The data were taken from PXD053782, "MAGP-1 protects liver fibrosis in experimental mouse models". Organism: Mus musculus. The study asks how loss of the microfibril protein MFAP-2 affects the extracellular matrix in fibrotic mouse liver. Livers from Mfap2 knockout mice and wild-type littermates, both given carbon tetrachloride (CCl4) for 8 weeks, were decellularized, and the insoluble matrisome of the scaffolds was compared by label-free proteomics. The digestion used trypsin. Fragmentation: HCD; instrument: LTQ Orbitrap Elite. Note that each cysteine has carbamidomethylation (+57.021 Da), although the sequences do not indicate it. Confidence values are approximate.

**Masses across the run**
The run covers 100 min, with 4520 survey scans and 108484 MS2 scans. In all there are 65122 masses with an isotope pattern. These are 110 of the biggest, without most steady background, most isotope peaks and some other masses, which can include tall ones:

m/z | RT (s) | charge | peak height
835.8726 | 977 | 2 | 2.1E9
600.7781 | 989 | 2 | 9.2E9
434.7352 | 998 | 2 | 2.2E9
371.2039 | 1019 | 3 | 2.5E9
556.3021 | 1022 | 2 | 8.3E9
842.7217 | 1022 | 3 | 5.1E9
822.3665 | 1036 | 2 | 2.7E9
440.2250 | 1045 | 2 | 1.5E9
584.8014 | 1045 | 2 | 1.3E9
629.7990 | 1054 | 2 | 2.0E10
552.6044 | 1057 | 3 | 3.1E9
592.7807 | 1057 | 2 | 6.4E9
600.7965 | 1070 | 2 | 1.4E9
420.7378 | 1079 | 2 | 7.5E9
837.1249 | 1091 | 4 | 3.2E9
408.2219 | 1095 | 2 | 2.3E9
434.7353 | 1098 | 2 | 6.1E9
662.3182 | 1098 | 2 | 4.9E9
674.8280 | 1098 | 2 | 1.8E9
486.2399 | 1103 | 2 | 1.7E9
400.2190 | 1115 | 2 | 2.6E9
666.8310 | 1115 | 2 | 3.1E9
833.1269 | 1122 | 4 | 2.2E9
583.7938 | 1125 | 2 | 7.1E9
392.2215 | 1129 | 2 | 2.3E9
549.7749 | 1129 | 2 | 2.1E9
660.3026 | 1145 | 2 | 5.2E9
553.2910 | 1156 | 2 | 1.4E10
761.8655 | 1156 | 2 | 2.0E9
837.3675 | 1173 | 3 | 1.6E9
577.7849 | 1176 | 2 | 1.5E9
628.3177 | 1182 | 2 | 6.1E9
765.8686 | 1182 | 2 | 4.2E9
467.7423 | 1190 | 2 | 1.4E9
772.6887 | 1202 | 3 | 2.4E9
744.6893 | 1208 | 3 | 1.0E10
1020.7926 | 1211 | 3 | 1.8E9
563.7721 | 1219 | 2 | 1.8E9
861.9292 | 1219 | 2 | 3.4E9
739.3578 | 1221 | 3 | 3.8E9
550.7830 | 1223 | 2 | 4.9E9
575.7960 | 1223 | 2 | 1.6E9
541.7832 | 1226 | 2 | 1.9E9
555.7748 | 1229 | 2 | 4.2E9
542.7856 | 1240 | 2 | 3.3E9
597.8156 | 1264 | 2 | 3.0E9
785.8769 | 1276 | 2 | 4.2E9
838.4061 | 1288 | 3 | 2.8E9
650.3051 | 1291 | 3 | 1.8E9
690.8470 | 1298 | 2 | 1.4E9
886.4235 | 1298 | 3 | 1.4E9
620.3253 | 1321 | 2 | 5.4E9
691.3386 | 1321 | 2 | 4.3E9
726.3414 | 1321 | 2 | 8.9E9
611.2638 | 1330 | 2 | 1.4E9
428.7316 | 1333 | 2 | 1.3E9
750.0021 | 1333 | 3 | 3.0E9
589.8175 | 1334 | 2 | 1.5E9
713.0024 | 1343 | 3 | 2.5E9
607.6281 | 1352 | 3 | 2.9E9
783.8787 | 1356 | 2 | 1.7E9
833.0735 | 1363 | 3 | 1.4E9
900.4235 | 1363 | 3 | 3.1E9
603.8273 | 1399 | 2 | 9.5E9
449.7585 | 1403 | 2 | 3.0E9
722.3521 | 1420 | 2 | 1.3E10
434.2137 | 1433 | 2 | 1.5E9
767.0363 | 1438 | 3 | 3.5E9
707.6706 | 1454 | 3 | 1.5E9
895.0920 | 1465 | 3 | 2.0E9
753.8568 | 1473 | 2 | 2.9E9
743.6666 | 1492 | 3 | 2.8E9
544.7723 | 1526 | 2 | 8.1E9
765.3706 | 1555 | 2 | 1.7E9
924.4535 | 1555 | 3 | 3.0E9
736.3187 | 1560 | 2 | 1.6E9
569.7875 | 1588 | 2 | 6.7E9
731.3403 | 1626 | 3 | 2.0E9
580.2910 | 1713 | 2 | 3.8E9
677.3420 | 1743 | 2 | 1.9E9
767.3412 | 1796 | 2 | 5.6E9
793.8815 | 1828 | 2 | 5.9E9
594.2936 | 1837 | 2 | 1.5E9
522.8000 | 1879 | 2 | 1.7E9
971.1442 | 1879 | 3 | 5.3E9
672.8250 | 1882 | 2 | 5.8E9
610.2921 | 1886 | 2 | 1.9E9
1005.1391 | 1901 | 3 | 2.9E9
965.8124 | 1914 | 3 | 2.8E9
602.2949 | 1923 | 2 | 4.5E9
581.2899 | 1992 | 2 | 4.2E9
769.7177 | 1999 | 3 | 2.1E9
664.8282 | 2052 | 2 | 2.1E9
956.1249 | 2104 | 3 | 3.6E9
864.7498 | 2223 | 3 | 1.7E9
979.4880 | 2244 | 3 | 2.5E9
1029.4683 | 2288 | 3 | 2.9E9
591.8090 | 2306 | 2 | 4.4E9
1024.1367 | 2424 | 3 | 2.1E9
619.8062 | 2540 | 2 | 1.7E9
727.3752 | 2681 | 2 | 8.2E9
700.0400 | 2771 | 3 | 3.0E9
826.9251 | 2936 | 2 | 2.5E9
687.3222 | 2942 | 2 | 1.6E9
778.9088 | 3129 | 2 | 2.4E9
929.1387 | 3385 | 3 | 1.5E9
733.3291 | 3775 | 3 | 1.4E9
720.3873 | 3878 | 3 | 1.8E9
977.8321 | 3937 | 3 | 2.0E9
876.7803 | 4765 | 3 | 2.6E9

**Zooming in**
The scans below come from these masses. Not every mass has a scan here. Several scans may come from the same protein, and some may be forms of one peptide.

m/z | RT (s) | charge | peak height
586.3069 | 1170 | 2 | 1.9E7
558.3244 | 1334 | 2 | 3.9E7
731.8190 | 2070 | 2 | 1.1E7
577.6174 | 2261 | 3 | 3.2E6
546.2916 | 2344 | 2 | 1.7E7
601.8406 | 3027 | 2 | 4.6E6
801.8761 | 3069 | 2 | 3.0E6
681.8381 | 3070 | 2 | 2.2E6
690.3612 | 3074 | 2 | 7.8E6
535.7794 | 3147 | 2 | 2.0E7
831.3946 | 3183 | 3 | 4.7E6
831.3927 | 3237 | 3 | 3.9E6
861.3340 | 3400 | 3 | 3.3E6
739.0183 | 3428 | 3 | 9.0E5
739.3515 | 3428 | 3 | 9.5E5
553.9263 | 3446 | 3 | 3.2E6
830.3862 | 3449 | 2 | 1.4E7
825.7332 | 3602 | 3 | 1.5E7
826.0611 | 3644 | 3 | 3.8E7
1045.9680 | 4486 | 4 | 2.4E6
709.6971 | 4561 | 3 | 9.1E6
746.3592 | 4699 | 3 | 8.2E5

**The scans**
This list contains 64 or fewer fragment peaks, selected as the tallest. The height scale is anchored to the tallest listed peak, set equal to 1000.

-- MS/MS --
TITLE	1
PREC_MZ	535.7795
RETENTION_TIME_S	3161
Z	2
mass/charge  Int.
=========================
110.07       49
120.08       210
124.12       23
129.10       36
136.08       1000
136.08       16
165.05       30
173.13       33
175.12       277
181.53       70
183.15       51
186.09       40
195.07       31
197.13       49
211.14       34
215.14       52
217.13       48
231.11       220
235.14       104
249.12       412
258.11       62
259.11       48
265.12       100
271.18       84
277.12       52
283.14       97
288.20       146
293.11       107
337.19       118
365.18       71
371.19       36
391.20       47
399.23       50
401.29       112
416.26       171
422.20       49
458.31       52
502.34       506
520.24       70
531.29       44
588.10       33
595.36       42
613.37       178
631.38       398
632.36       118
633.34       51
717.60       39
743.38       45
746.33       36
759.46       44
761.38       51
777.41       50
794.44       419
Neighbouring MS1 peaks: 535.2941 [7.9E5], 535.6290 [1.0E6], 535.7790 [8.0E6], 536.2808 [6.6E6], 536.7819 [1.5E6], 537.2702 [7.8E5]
Peak assignments: 175.12 y1 +R | 288.20 y2 +L | 401.29 y3 +L | 502.34 y4 +T | 631.38 y5 +E | 794.44 y6 +Y | 277.12 b2 +EF | 271.18 y2-NH3 | 613.37 y5-H2O | 777.41 y6-NH3 | 259.11 b2-H2O | 249.12 a2 | 197.13 internal TL-H2O | 215.14 internal TL | 265.12 internal YE-CO | 293.11 internal YE | 120.08 imm. F | 136.08 imm. Y
Interpretation: EFYETLLR (very high)
Protein: Kynurenine formamidase (Afmid, Q8K4H1)

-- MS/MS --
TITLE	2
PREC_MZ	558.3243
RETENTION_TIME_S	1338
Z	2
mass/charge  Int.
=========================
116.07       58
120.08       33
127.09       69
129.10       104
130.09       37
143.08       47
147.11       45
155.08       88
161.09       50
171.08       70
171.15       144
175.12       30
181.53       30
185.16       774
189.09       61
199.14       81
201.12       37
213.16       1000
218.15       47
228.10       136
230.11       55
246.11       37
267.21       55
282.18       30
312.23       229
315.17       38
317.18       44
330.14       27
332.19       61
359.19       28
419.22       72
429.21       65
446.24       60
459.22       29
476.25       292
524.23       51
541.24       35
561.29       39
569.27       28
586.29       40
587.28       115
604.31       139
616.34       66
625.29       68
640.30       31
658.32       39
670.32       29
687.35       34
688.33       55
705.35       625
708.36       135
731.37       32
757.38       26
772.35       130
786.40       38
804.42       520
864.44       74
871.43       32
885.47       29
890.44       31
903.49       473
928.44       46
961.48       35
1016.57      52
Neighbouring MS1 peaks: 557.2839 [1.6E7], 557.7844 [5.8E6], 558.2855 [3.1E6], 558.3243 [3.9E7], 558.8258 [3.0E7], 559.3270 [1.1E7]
Peak assignments: 147.11 y1 +K | 218.15 y2 +A | 332.19 y3 +N | 419.22 y4 +S | 476.25 y5 +G | 604.31 y6 +Q | 705.35 y7 +T | 804.42 y8 +V | 903.49 y9 +V | 1016.57 y10 +L | 213.16 b2 +VL | 312.23 b3 +V | 129.10 y1-H2O | 130.09 y1-NH3 | 201.12 y2-NH3 | 315.17 y3-NH3 | 459.22 y5-NH3 | 230.11 y5-NH3²⁺ | 586.29 y6-H2O | 587.28 y6-NH3 | 688.33 y7-NH3 | 786.40 y8-H2O | 885.47 y9-H2O | 185.16 a2 | 171.15 internal VV-CO | 199.14 internal VV | 330.14 internal GSNA
Interpretation: VLVVTQGSNAK (very high)
Protein: Complement C3 (C3, P01027)

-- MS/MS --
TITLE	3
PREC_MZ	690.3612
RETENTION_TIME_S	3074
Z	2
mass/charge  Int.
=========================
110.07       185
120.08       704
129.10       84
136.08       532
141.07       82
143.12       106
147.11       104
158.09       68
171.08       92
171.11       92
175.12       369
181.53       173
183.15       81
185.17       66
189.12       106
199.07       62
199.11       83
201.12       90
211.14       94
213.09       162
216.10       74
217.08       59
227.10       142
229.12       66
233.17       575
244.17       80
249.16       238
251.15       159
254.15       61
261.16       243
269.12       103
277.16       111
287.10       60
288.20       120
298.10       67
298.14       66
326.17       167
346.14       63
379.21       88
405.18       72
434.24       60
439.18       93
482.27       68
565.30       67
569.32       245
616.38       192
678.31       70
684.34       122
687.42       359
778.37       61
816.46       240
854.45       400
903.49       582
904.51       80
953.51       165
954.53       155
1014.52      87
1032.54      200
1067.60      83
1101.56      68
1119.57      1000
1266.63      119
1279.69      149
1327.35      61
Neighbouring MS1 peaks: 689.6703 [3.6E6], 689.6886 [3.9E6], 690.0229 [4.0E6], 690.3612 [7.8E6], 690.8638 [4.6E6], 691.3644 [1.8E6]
Peak assignments: 175.12 y1 +R | 288.20 y2 +L | 616.38 y5 +SQI | 687.42 y6 +A | 816.46 y7 +E | 903.49 y8 +S | 1032.54 y9 +E | 1119.57 y10 +S | 1266.63 y11 +F | 261.16 b2 +LF | 158.09 y1-NH3 | 1014.52 y9-H2O | 1101.56 y10-H2O | 233.17 a2 | 199.07 internal SE-H2O | 216.10 internal SQ | 217.08 internal SE | 120.08 imm. F
Interpretation: LFSESEASQILR (very high)
Protein: Ribosomal protein S6 kinase alpha-4 (Rps6ka4, Q9Z2B9)

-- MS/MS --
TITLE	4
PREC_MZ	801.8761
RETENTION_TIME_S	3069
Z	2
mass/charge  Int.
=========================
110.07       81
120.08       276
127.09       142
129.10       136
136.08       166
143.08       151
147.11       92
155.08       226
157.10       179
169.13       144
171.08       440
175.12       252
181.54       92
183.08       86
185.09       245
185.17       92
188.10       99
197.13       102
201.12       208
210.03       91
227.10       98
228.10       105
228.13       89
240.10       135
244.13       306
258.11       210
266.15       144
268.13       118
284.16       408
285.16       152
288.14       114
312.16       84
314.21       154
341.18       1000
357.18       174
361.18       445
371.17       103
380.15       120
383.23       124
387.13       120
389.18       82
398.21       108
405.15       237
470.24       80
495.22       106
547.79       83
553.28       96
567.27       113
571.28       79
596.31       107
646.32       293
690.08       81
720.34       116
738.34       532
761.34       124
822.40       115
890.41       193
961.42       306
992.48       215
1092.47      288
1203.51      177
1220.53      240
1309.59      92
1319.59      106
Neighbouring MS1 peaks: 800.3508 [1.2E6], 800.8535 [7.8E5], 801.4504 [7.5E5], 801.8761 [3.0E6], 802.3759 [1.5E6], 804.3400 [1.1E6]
Peak assignments: 175.12 y1 +R | 361.18 y3 +GE | 646.32 y6 +AVD | 761.34 y7 +D | 961.42 y9 +AE | 1092.47 y10 +M | 1220.53 y11 +Q | 1319.59 y12 +V | 185.09 b2 +SP | 284.16 b3 +V | 383.23 b4 +V | 1203.51 y11-NH3 | 266.15 b3-H2O | 157.10 a2
Interpretation: SPVVQMAEDAVDGER (very high)
Protein: Complement C3 (C3, P01027)

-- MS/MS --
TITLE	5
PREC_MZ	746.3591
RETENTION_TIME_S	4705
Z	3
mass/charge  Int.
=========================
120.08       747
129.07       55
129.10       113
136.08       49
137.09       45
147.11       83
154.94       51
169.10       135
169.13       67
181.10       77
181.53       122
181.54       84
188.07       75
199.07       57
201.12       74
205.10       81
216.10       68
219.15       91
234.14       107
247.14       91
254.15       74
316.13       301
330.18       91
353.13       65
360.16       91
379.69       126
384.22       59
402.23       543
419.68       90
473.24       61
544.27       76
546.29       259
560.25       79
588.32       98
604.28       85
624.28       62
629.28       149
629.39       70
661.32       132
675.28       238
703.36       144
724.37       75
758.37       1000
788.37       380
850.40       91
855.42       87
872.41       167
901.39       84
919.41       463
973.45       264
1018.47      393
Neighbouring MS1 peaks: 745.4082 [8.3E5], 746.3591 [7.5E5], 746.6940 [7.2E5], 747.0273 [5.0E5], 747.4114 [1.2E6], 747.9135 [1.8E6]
Peak assignments: 147.11 y1 +K | 234.14 y2 +S | 402.23 y4 +PA | 546.29 y6 +GS | 661.32 y7 +D | 758.37 y8 +P | 379.69 y8²⁺ | 872.41 y9 +N | 973.45 y10 +T | 169.10 b2 +PA | 316.13 b3 +M[Oxidation] | 560.25 b5 +PF | 675.28 b6 +D | 788.37 b7 +L | 919.41 b8 +M | 1018.47 b9 +V | 129.10 y1-H2O | 724.37 b7-CH4SO | 901.39 b8-H2O | 201.12 internal VT | 216.10 internal TN | 219.15 internal VF-CO | 247.14 internal VF | 360.16 internal PFD | 473.24 internal PFDL | 604.28 internal PFDLM | 120.08 imm. F
Interpretation: PAM[Oxidation]PFDLMVFVTNPDGSPASK (high)
Protein: Complement C3 (C3, P01027)

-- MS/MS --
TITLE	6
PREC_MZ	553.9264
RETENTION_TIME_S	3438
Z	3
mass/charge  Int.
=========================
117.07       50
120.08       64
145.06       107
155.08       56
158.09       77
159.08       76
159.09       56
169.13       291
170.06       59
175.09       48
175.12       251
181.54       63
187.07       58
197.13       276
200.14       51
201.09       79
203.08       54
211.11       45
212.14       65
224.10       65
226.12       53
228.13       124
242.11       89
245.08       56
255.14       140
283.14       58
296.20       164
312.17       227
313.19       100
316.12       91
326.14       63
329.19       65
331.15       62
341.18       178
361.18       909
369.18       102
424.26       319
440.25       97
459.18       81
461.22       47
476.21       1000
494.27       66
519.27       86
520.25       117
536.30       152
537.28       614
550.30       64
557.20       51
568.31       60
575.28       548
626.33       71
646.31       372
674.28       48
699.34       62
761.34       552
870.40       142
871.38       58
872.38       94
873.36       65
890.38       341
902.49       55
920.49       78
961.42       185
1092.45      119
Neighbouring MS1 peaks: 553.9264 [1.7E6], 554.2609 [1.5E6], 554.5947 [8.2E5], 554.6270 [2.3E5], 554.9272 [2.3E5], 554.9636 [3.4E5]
Compared with scan 4, the neutral mass is about 57.02 Da heavier. The peaks in common include that scan's y1, y3, y6, y7 and y9. Shifted by that mass: that scan's b2 to 242.11 (b3 here), b3 to 341.18 (b4 here), b4 to 440.25 (b5 here).
Peak assignments: 175.12 y1 +R | 361.18 y3 +GE | 476.21 y4 +D | 575.28 y5 +V | 646.31 y6 +A | 761.34 y7 +D | 890.38 y8 +E | 961.42 y9 +A | 145.06 b2 +GS | 242.11 b3 +P | 341.18 b4 +V | 440.25 b5 +V | 568.31 b6 +Q | 699.34 b7 +M | 158.09 y1-NH3 | 459.18 y4-NH3 | 872.38 y8-H2O | 873.36 y8-NH3 | 224.10 b3-H2O | 550.30 b6-H2O | 117.07 a2 | 313.19 a4 | 159.08 internal DA-CO | 169.13 internal PV-CO | 175.09 internal MA-CO | 187.07 internal DA | 197.13 internal PV | 201.09 internal AE | 203.08 internal MA | 228.13 internal VQ | 245.08 internal ED | 296.20 internal PVV | 316.12 internal AED | 331.15 internal QMA | 424.26 internal PVVQ | 626.33 internal PVVQMA
Interpretation: GSPVVQMAEDAVDGER (very high)
Protein: Complement C3 (C3, P01027)

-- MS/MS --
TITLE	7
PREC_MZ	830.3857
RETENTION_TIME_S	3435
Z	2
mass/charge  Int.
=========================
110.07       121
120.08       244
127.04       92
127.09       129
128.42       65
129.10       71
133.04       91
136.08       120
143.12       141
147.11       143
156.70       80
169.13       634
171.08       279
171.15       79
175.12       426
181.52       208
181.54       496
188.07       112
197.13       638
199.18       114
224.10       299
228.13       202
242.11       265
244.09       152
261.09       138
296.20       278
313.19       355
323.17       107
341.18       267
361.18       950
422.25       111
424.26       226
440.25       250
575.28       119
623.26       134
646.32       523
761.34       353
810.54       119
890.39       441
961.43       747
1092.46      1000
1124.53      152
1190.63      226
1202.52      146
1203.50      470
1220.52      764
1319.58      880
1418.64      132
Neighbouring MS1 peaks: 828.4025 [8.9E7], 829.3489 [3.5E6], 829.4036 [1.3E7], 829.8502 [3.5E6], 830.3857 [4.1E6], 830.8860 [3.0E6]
The same neutral mass as scan 6, in a different charge state and at about the same time. The peaks in common include that scan's b5, y1, y3, y5, y6, y7, y8 and y9.
Peak assignments: 175.12 y1 +R | 361.18 y3 +GE | 575.28 y5 +VD | 646.32 y6 +A | 761.34 y7 +D | 890.39 y8 +E | 961.43 y9 +A | 1092.46 y10 +M | 1220.52 y11 +Q | 1319.58 y12 +V | 1418.64 y13 +V | 242.11 b3 +GSP | 341.18 b4 +V | 440.25 b5 +V | 1202.52 y11-H2O | 1203.50 y11-NH3 | 224.10 b3-H2O | 323.17 b4-H2O | 313.19 a4 | 169.13 internal PV-CO | 197.13 internal PV | 228.13 internal VQ | 296.20 internal PVV | 424.26 internal PVVQ
Interpretation: GSPVVQMAEDAVDGER (very high)
Protein: Complement C3 (C3, P01027)

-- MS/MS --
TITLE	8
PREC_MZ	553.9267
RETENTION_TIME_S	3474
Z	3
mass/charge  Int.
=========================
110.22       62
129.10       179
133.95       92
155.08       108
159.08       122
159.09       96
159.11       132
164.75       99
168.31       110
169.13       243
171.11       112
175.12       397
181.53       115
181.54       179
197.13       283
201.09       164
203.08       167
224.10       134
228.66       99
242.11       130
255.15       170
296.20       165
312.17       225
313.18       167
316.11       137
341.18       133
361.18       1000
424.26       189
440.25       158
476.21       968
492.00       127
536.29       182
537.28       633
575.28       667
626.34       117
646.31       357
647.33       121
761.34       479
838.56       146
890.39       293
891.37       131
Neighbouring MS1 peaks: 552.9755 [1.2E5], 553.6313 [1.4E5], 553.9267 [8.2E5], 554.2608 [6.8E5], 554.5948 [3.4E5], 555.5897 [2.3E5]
Same precursor as scan 6. Shared peaks include scan 6's b5, y1, y3, y4, y5, y6, y7 and y8.
Peak assignments: 175.12 y1 +R | 361.18 y3 +GE | 476.21 y4 +D | 575.28 y5 +V | 646.31 y6 +A | 761.34 y7 +D | 890.39 y8 +E | 242.11 b3 +GSP | 341.18 b4 +V | 440.25 b5 +V | 224.10 b3-H2O | 313.18 a4 | 169.13 internal PV-CO | 171.11 internal AV | 197.13 internal PV | 201.09 internal AE | 203.08 internal MA | 296.20 internal PVV | 316.11 internal AED | 424.26 internal PVVQ | 626.34 internal PVVQMA
Interpretation: GSPVVQMAEDAVDGER (very high)
Protein: Complement C3 (C3, P01027)

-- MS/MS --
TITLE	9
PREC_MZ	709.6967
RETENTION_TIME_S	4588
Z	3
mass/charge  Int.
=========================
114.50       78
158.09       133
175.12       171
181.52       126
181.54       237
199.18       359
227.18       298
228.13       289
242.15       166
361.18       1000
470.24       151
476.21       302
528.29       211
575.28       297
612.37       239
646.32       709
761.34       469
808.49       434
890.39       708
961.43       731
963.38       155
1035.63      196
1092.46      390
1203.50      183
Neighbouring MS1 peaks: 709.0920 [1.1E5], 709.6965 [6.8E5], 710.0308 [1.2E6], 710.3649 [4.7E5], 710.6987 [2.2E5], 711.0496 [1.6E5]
Relative to scan 8, this peptide measures about 467.31 Da heavier. Recurring here: that scan's y1, y3, y4, y5, y6, y7 and y8. Moved by the same mass: that scan's b4 to 808.49 (b8 here).
Peak assignments: 175.12 y1 +R | 361.18 y3 +GE | 476.21 y4 +D | 575.28 y5 +V | 646.32 y6 +A | 761.34 y7 +D | 890.39 y8 +E | 961.43 y9 +A | 1092.46 y10 +M | 227.18 b2 +II | 612.37 b6 | 808.49 b8 +PV | 1035.63 b10 +VQ | 158.09 y1-NH3 | 1203.50 y11-NH3 | 199.18 a2 | 228.13 internal VQ | 242.15 internal LQ
Interpretation: IILQGSPVVQMAEDAVDGER (very high)
Protein: Complement C3 (C3, P01027)

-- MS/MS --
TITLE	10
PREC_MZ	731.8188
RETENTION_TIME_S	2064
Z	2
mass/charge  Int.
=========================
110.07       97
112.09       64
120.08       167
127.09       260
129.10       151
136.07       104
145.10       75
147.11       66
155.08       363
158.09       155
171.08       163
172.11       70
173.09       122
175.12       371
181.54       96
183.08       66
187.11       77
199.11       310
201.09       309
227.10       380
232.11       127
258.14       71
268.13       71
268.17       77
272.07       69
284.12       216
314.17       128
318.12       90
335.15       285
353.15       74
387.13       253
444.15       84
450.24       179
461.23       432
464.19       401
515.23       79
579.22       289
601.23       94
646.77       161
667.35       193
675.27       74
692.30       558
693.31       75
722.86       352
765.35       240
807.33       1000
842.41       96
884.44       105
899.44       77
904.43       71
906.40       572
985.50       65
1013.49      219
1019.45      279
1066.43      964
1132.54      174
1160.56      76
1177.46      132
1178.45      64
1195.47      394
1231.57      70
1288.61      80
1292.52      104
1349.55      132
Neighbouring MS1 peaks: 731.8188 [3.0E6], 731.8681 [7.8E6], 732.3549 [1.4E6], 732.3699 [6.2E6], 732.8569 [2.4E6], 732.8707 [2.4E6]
Peak assignments: 175.12 y1 +R | 335.15 y2 +C | 464.19 y3 +E | 579.22 y4 +D | 692.30 y5 +I | 807.33 y6 +D | 906.40 y7 +V | 1066.43 y8 +C | 1195.47 y9 +E | 1292.52 y10 +P | 646.77 y10²⁺ | 1349.55 y11 +G | 675.27 y11²⁺ | 268.17 b3 +IGP | 158.09 y1-NH3 | 318.12 y2-NH3 | 1177.46 y9-H2O | 1178.45 y9-NH3 | 127.09 internal GP-CO | 155.08 internal GP | 199.11 internal PE-CO | 227.10 internal PE | 284.12 internal GPE | 387.13 internal PEC | 444.15 internal GPEC | 601.23 internal PECVD | 112.09 imm. R-NH3
Interpretation: IGPECVDIDECR (very high)
Protein: EGF-containing fibulin-like extracellular matrix protein 2 (Efemp2, Q9WVJ9)
Probably mixed in: EALIDRGEEFAGR, 2+, precursor 731.87. Ions: 201.09 b2 | 314.17 b3 | 450.24 y4 | 765.35 y7 | 884.44 b8 | 1013.49 b9 | 1160.56 b10 | 1288.61 b12

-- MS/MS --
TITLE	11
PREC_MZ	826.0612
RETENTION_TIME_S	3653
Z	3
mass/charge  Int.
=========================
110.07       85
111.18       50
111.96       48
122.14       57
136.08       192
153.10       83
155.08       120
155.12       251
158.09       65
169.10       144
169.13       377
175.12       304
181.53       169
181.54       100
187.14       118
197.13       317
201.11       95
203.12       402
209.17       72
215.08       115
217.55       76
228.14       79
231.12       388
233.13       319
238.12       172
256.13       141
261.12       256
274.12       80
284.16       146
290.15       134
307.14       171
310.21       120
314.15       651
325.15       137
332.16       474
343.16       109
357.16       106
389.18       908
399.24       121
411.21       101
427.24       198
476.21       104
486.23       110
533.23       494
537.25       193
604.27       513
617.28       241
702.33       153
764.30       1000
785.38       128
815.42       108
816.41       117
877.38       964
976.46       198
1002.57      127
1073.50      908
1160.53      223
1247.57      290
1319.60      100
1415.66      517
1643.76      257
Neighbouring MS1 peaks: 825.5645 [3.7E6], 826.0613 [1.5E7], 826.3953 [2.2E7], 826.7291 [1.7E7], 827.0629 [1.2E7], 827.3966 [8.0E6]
Peak assignments: 175.12 y1 +R | 290.15 y2 +D | 476.21 y4 +GQ[Deamidated] | 533.23 y5 +G | 604.27 y6 +A | 764.30 y7 +C | 877.38 y8 +I | 976.46 y9 +V | 1073.50 y10 +P | 537.25 y10²⁺ | 1160.53 y11 +S | 1247.57 y12 +S | 1415.66 y14 +PA | 1643.76 y16 +PM | 231.12 b2 +VM | 332.16 b3 +T | 158.09 y1-NH3 | 314.15 b3-H2O | 427.24 b4-H2O | 815.42 b7-H2O | 816.41 b7-NH3 | 203.12 a2 | 169.10 internal PA | 169.13 internal PV-CO | 197.13 internal PV | 233.13 internal PY-CO | 238.12 internal PAS-H2O | 256.13 internal PAS | 261.12 internal PY | 274.12 internal IC | 284.16 internal SPV | 310.21 internal PVI | 343.16 internal PASS | 357.16 internal QPM | 389.18 internal PYQ | 486.23 internal PYQP | 617.28 internal PYQPM | 136.08 imm. Y
Interpretation: VMTIPYQPMPASSPVICAGGQ[Deamidated]DR (very high)
Protein: Poly(rC)-binding protein 1 (Pcbp1, P60335)

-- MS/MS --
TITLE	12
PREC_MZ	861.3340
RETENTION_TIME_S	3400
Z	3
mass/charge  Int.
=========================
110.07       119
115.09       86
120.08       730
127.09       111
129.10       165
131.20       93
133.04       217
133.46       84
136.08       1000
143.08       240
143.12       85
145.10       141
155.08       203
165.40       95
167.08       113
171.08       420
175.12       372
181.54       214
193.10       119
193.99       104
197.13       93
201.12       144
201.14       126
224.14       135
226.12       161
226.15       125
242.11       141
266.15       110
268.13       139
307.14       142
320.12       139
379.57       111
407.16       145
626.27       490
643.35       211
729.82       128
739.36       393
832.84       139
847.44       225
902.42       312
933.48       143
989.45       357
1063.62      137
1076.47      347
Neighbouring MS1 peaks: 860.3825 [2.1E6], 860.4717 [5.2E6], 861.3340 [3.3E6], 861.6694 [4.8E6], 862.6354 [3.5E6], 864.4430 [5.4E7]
Peak assignments: 175.12 y1 +R | 626.27 y4 +CQY | 739.36 y5 +L | 902.42 y6 +Y | 989.45 y7 +S | 1076.47 y8 +S | 320.12 b3 +DGF | 407.16 b4 +S | 120.08 imm. F | 133.04 imm. C(cam) | 136.08 imm. Y
Interpretation: DGFSCSDIDECGYSSYLCQYR (high)
Protein: EGF-containing fibulin-like extracellular matrix protein 2 (Efemp2, Q9WVJ9)

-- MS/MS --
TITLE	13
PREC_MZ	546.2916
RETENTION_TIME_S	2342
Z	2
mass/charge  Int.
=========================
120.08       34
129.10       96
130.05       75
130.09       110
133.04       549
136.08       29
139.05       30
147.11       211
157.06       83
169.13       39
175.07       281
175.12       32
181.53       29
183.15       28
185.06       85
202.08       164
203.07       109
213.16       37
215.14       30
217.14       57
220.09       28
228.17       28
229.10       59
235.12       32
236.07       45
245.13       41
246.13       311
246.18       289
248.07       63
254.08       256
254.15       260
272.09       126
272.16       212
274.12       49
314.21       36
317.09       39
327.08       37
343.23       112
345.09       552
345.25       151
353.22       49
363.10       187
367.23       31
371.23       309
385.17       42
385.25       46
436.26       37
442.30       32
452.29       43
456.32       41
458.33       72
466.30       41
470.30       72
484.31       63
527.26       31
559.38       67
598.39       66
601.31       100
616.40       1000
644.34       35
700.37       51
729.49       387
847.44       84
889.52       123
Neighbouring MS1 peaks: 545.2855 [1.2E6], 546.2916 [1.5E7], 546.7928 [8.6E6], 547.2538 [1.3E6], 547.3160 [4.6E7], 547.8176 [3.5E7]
Peak assignments: 147.11 y1 +K | 246.18 y2 +V | 345.25 y3 +V | 458.33 y4 +L | 559.38 y5 +T | 616.40 y6 +G | 729.49 y7 +I | 889.52 y8 +C | 203.07 b2 +DS | 363.10 b3 +C | 129.10 y1-H2O | 130.09 y1-NH3 | 228.17 y2-H2O | 598.39 y6-H2O | 436.26 y8-H2O²⁺ | 185.06 b2-H2O | 345.09 b3-H2O | 175.07 a2 | 213.16 internal LV | 215.14 internal TL | 246.13 internal CI-CO | 248.07 internal SC | 254.15 internal IGT-H2O | 272.16 internal IGT | 274.12 internal CI | 314.21 internal TLV | 371.23 internal GTLV | 385.25 internal IGTL | 133.04 imm. C(cam)
Interpretation: DSCIGTLVVK (very high)
Protein: Complement C3 (C3, P01027)

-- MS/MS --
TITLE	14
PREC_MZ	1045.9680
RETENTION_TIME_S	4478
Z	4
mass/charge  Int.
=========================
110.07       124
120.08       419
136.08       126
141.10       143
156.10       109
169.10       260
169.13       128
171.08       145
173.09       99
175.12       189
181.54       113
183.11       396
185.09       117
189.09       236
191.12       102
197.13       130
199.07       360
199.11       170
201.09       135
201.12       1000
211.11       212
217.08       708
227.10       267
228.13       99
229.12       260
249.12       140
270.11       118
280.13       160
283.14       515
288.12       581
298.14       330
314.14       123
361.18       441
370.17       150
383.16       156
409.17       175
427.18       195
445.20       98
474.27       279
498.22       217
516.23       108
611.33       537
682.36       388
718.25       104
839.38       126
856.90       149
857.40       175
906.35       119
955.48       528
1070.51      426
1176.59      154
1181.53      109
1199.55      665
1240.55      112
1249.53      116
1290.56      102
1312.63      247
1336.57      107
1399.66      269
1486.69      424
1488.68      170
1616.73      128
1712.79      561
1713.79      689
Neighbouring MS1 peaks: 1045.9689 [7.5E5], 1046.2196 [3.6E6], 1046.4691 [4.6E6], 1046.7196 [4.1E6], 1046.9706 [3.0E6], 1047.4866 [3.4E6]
Peak assignments: 175.12 y1 +R | 361.18 y3 +GE | 474.27 y4 +L | 611.33 y5 +H | 682.36 y6 +A | 955.48 y8 +CL | 1070.51 y9 +D | 1199.55 y10 +E | 1312.63 y11 +I | 1399.66 y12 +S | 1486.69 y13 +S | 1712.79 y15 +PE | 856.90 y15²⁺ | 229.12 b2 +EV | 445.20 b4 +SE | 516.23 b5 +A | 1181.53 y10-H2O | 211.11 b2-H2O | 298.14 b3-H2O | 427.18 b4-H2O | 498.22 b5-H2O | 201.12 a2 | 141.10 internal PA-CO | 169.10 internal PA | 169.13 internal PV-CO | 171.08 internal TS-H2O | 173.09 internal EA-CO | 185.09 internal SP | 189.09 internal TS | 197.13 internal PV | 199.07 internal SE-H2O | 199.11 internal PE-CO | 201.09 internal EA | 217.08 internal SE | 227.10 internal PE | 249.12 internal FT | 270.11 internal SEA-H2O | 283.14 internal PAN | 288.12 internal SEA | 314.14 internal PES | 370.17 internal SPAN | 110.07 imm. H | 120.08 imm. F | 857.40 y15²⁺ isotope | 1713.79 y15 isotope
Interpretation: EVSEAFTSTGFDCHTSPVFSPANPESSIEDCLAHLGER (high)
Protein: Bcl-2-like protein 13 (Bcl2l13, P59017)

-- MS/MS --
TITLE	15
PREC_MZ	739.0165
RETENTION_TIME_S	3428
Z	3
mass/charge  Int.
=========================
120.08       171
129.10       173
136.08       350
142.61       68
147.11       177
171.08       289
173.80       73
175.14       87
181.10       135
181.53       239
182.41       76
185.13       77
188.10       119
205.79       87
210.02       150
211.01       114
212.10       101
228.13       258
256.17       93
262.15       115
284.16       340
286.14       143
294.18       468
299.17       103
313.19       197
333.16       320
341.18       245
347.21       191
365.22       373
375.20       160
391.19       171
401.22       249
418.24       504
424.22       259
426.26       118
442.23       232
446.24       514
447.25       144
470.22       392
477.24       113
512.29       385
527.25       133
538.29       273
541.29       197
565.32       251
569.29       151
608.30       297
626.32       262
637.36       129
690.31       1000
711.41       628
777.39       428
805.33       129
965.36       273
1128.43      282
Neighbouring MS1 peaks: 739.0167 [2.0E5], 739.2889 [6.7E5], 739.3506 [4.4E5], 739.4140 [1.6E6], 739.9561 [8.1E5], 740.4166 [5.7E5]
Peak assignments: 262.15 y2 +SR | 391.19 y3 +E | 690.31 y6 +PSD | 805.33 y7 +D | 965.36 y8 +C | 1128.43 y9 +Y | 185.13 b2 +LA | 426.26 b4 +IQ | 136.08 imm. Y
Interpretation: LAIQAYGASIVYCDPSDESR (high)
Protein: Serine racemase (Srr, Q9QZX7)

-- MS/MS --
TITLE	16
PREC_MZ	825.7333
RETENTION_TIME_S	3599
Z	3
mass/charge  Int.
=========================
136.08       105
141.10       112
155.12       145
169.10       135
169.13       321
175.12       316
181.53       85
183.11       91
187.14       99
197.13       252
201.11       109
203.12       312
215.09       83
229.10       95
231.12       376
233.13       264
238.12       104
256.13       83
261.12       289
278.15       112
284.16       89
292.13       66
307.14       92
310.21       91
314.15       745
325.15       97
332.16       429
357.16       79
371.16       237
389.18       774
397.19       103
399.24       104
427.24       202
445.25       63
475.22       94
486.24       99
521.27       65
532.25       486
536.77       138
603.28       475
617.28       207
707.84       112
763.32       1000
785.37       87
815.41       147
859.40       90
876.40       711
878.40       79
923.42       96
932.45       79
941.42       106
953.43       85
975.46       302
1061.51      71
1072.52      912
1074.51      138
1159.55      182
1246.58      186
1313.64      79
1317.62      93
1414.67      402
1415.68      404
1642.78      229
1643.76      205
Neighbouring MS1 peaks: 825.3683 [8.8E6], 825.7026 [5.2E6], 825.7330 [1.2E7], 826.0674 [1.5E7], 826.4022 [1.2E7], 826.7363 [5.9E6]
Against scan 11, this peptide measures about 0.98 Da lighter. Shared peaks include that scan's b2, b3 and y1. Moved by the same mass: that scan's y4 to 475.22, y5 to 532.25, y6 to 603.28, y7 to 763.32, y8 to 876.40.
Peak assignments: 175.12 y1 +R | 475.22 y4 +GQD | 238.12 y4²⁺ | 532.25 y5 +G | 603.28 y6 +A | 763.32 y7 +C | 876.40 y8 +I | 975.46 y9 +V | 1072.52 y10 +P | 536.77 y10²⁺ | 1159.55 y11 +S | 1246.58 y12 +S | 1317.62 y13 +A | 1414.67 y14 +P | 707.84 y14²⁺ | 1642.78 y16 +PM | 231.12 b2 +VM | 332.16 b3 +T | 445.25 b4 +I | 1061.51 b9 | 314.15 b3-H2O | 427.24 b4-H2O | 815.41 b7-H2O | 203.12 a2 | 141.10 internal PA-CO | 169.10 internal PA | 169.13 internal PV-CO | 197.13 internal PV | 201.11 internal PM-CO | 229.10 internal PM | 233.13 internal PY-CO | 256.13 internal PAS | 261.12 internal PY | 284.16 internal SPV | 292.13 internal YQ | 310.21 internal PVI | 357.16 internal QPM | 389.18 internal PYQ | 397.19 internal PMPA | 486.24 internal PYQP | 617.28 internal PYQPM | 136.08 imm. Y | 1415.68 y14 isotope
Interpretation: VMTIPYQPMPASSPVICAGGQDR (very high)
Protein: Poly(rC)-binding protein 1 (Pcbp1, P60335)

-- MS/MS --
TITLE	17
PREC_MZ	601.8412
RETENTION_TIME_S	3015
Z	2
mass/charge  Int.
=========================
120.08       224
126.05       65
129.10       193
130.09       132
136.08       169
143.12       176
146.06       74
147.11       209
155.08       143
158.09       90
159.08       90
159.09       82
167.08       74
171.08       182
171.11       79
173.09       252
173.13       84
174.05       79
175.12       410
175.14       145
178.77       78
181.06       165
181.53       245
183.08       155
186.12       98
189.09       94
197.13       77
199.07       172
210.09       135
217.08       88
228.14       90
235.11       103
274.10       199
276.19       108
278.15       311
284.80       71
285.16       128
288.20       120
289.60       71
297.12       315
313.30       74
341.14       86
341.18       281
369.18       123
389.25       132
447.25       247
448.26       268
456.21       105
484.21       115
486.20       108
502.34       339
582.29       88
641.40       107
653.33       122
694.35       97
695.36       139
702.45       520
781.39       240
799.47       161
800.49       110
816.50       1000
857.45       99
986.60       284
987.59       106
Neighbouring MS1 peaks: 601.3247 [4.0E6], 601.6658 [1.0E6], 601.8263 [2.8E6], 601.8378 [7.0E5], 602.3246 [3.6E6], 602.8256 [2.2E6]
Peak assignments: 175.12 y1 +R | 288.20 y2 +I | 389.25 y3 +T | 502.34 y4 +L | 702.45 y6 +VT | 816.50 y7 +N | 986.60 y9 +GL | 217.08 b2 +ES | 274.10 b3 +G | 158.09 y1-NH3 | 799.47 y7-NH3 | 199.07 b2-H2O | 369.18 b4-H2O | 484.21 b5-NH3 | 582.29 b6-H2O | 189.09 a2 | 285.16 internal GLN
Interpretation: ESGLNVTLTIR (very high)
Protein: Poly(rC)-binding protein 1 (Pcbp1, P60335)

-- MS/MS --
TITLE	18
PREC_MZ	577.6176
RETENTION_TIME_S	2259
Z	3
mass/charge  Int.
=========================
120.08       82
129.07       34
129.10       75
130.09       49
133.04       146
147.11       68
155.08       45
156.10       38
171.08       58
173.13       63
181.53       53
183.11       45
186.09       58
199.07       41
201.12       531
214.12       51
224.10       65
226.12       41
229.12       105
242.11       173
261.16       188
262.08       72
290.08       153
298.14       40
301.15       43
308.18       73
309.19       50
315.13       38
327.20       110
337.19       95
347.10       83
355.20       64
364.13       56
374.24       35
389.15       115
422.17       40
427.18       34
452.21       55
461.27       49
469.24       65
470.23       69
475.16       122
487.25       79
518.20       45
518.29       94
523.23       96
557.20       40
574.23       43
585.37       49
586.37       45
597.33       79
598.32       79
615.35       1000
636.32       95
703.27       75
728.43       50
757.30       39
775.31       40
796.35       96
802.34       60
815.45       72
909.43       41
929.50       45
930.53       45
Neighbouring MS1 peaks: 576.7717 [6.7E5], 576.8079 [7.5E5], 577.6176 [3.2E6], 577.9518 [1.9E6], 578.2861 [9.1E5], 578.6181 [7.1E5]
Peak assignments: 147.11 y1 +K | 261.16 y2 +N | 374.24 y3 +I | 461.27 y4 +S | 518.29 y5 +G | 615.35 y6 +P | 308.18 y6²⁺ | 728.43 y7 +L | 815.45 y8 +S | 929.50 y9 +N | 229.12 b2 +DI | 389.15 b3 +C | 703.27 b6 +EGQ | 802.34 b7 +V | 129.10 y1-H2O | 130.09 y1-NH3 | 597.33 y6-H2O | 598.32 y6-NH3 | 557.20 b5-H2O | 201.12 a2 | 155.08 internal PG | 186.09 internal GQ | 214.12 internal VN | 224.10 internal PGS-H2O | 242.11 internal PGS | 262.08 internal CE-CO | 290.08 internal CE | 301.15 internal VNS | 315.13 internal EGQ | 347.10 internal CEG | 355.20 internal SLPG | 475.16 internal CEGQ | 133.04 imm. C(cam)
Interpretation: DICEGQVNSLPGSINK (very high)
Protein: Complement C3 (C3, P01027)

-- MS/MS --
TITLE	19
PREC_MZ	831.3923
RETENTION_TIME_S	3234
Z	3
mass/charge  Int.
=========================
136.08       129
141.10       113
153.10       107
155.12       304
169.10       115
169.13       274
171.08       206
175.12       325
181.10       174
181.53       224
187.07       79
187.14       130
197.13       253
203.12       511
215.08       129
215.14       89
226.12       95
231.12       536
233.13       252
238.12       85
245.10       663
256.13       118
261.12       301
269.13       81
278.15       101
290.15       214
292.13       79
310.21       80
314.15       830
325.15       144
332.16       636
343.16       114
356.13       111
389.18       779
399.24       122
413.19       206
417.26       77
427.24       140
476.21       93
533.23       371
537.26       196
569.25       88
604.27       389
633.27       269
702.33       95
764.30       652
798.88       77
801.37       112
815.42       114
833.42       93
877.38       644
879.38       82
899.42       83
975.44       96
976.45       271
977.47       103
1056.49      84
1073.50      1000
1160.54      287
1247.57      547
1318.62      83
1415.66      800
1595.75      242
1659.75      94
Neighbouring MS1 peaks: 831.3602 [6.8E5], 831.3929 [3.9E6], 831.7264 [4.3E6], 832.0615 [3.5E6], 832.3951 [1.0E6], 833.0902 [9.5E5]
Peak assignments: 175.12 y1 +R | 290.15 y2 +D | 476.21 y4 +GQ[Deamidated] | 533.23 y5 +G | 604.27 y6 +A | 764.30 y7 +C | 877.38 y8 +I | 976.45 y9 +V | 1073.50 y10 +P | 537.26 y10²⁺ | 1160.54 y11 +S | 1247.57 y12 +S | 1415.66 y14 +PA | 1659.75 y16 +P[Oxidation]M | 231.12 b2 +VM | 332.16 b3 +T | 833.42 b7 | 1056.49 y10-NH3 | 314.15 b3-H2O | 427.24 b4-H2O | 815.42 b7-H2O | 203.12 a2 | 141.10 internal PA-CO | 169.10 internal PA | 169.13 internal PV-CO | 187.07 internal GQ[Deamidated] | 187.14 internal TI-CO | 197.13 internal PV | 215.14 internal TI | 233.13 internal PY-CO | 238.12 internal PAS-H2O | 245.10 internal P[Oxidation]M | 256.13 internal PAS | 261.12 internal PY | 292.13 internal YQ | 310.21 internal PVI | 343.16 internal PASS | 389.18 internal PYQ | 413.19 internal P[Oxidation]MPA | 633.27 internal PYQP[Oxidation]M | 136.08 imm. Y
Interpretation: VMTIPYQP[Oxidation]MPASSPVICAGGQ[Deamidated]DR (low); alternatively VMTIPYQPM[Oxidation]PASSPVICAGGQ[Deamidated]DR (low)
Too few site-determining ions to place the modification firmly.
Protein: Poly(rC)-binding protein 1 (Pcbp1, P60335)

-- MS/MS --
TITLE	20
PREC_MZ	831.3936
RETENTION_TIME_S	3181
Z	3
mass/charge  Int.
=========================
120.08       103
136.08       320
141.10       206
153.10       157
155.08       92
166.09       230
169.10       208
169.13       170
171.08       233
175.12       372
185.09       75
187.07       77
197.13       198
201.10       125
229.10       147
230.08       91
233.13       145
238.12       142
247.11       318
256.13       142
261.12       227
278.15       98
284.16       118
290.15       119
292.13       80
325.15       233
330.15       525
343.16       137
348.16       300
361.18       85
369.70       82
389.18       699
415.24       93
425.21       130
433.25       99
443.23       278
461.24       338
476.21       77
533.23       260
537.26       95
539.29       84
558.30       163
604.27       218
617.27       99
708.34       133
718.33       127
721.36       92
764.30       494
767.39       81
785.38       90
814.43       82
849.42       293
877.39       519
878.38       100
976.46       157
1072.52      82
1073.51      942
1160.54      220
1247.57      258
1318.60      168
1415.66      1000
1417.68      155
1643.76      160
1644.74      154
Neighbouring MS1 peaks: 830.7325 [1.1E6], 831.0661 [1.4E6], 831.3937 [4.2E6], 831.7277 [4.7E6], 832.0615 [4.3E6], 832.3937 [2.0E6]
Against scan 11, the neutral mass is about 16.00 Da heavier. Recurring here: scan 11's y8, y9, y10, y10²⁺, y11, y12, y14 and y16. Shifted by that mass: that scan's b2 to 247.11, b3 to 348.16.
Peak assignments: 175.12 y1 +R | 290.15 y2 +D | 476.21 y4 +GQ[Deamidated] | 533.23 y5 +G | 604.27 y6 +A | 764.30 y7 +C | 877.39 y8 +I | 976.46 y9 +V | 1073.51 y10 +P | 537.26 y10²⁺ | 1160.54 y11 +S | 1247.57 y12 +S | 1318.60 y13 +A | 1415.66 y14 +P | 708.34 y14²⁺ | 1643.76 y16 +PM | 247.11 b2 +VM[Oxidation] | 348.16 b3 +T | 461.24 b4 +I | 558.30 b5 +P | 721.36 b6 +Y | 849.42 b7 +Q | 229.10 b2-H2O | 284.16 b3-CH4SO | 330.15 b3-H2O | 443.23 b4-H2O | 433.25 a4 | 141.10 internal PA-CO | 169.10 internal PA | 169.13 internal PV-CO | 185.09 internal SP | 187.07 internal GQ[Deamidated] | 197.13 internal PV | 233.13 internal PY-CO | 238.12 internal PAS-H2O | 256.13 internal PAS | 261.12 internal PY | 292.13 internal YQ | 389.18 internal PYQ | 539.29 internal PASSPV | 617.27 internal PYQPM | 136.08 imm. Y
Interpretation: VM[Oxidation]TIPYQPMPASSPVICAGGQ[Deamidated]DR (high)
Protein: Poly(rC)-binding protein 1 (Pcbp1, P60335)

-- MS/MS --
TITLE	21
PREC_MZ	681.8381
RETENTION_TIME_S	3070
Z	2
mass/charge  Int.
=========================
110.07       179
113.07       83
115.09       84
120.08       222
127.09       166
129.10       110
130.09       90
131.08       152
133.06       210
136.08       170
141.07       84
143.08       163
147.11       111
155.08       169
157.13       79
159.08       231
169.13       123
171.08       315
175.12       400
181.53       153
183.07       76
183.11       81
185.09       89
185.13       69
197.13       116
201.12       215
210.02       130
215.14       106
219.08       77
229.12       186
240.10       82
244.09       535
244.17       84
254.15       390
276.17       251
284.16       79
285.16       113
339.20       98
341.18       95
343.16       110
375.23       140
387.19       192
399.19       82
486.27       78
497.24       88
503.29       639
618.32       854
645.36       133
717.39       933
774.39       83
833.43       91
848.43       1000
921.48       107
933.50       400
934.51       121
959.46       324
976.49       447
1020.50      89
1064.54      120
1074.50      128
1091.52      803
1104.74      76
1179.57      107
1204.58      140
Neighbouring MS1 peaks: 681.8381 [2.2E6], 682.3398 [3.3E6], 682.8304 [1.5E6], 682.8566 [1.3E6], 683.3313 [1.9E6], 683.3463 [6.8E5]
Peak assignments: 175.12 y1 +R | 276.17 y2 +T | 375.23 y3 +V | 503.29 y4 +Q | 618.32 y5 +D | 717.39 y6 +V | 848.43 y7 +M | 976.49 y8 +Q | 1091.52 y9 +D | 159.08 b2 +GT | 387.19 b4 +LD | 486.27 y4-NH3 | 959.46 y8-NH3 | 141.07 b2-H2O | 254.15 b3-H2O | 497.24 b5-H2O | 131.08 a2 | 244.17 a3 | 183.11 internal VT-H2O | 197.13 internal TL-H2O | 201.12 internal VT | 215.14 internal TL | 229.12 internal LD | 244.09 internal DQ | 343.16 internal VDQ
Interpretation: GTLDQMVDQVTR (very high)
Protein: Kynurenine formamidase (Afmid, Q8K4H1)

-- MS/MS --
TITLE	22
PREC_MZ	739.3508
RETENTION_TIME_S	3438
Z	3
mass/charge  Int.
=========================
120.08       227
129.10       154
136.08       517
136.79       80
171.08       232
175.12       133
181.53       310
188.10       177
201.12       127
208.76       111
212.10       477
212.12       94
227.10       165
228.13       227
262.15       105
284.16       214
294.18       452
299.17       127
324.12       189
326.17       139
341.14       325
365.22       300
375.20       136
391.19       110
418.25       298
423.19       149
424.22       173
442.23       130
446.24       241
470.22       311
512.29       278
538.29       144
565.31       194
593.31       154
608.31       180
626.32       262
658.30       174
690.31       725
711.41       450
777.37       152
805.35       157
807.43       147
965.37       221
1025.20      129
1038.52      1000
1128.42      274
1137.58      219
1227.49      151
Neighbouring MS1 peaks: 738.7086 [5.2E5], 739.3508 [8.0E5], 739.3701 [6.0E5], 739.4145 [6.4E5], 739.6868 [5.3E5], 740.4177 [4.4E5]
Peak assignments: 175.12 y1 +R | 262.15 y2 +S | 391.19 y3 +E | 690.31 y6 +PSD | 805.35 y7 +D | 965.37 y8 +C | 1128.42 y9 +Y | 1227.49 y10 +V | 136.08 imm. Y
Interpretation: LAIQAYGASIVYCDPSDESR with an M+1 precursor (high)
Protein: Serine racemase (Srr, Q9QZX7)

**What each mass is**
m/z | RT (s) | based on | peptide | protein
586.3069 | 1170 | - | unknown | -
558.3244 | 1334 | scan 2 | VLVVTQGSNAK | C3
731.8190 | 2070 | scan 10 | IGPECVDIDECR | Efemp2
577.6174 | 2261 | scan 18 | DICEGQVNSLPGSINK | C3
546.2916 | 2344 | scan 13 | DSCIGTLVVK | C3
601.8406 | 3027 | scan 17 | ESGLNVTLTIR | Pcbp1
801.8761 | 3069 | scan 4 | SPVVQMAEDAVDGER | C3
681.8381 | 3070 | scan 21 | GTLDQMVDQVTR | Afmid
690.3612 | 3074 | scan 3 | LFSESEASQILR | Rps6ka4
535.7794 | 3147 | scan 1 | EFYETLLR | Afmid
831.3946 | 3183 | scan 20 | VM[Oxidation]TIPYQPMPASSPVICAGGQ[Deamidated]DR | Pcbp1
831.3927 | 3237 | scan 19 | VMTIPYQP[Oxidation]MPASSPVICAGGQ[Deamidated]DR (site uncertain) | Pcbp1
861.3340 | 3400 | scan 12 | DGFSCSDIDECGYSSYLCQYR | Efemp2
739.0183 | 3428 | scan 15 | LAIQAYGASIVYCDPSDESR | Srr
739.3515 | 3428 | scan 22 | LAIQAYGASIVYCDPSDESR with an M+1 precursor | Srr
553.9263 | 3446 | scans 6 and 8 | GSPVVQMAEDAVDGER | C3
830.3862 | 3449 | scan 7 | GSPVVQMAEDAVDGER | C3
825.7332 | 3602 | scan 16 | VMTIPYQPMPASSPVICAGGQDR | Pcbp1
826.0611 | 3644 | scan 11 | VMTIPYQPMPASSPVICAGGQ[Deamidated]DR | Pcbp1
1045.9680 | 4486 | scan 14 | EVSEAFTSTGFDCHTSPVFSPANPESSIEDCLAHLGER | Bcl2l13
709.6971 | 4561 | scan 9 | IILQGSPVVQMAEDAVDGER | C3
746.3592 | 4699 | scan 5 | PAM[Oxidation]PFDLMVFVTNPDGSPASK | C3

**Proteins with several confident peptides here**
- Scans 1 and 21: 2 peptides of Kynurenine formamidase (Afmid, Q8K4H1). These scans cover residues 130-141 and 257-264 of its 305 residues.
- Scans 2, 4, 5, 6, 7, 8, 9, 13 and 18: 7 peptides of Complement C3 (C3, P01027). These scans cover residues 367-398, 557-566, 980-999 and 1156-1171 of its 1663 residues.
- Scans 10 and 12: 2 peptides of EGF-containing fibulin-like extracellular matrix protein 2 (Efemp2, Q9WVJ9). These scans cover residues 158-169 and 237-257 of its 443 residues.
- Scans 11, 16, 17, 19 and 20: 2 peptides of Poly(rC)-binding protein 1 (Pcbp1, P60335). These scans cover residues 7-17 and 178-200 of its 356 residues.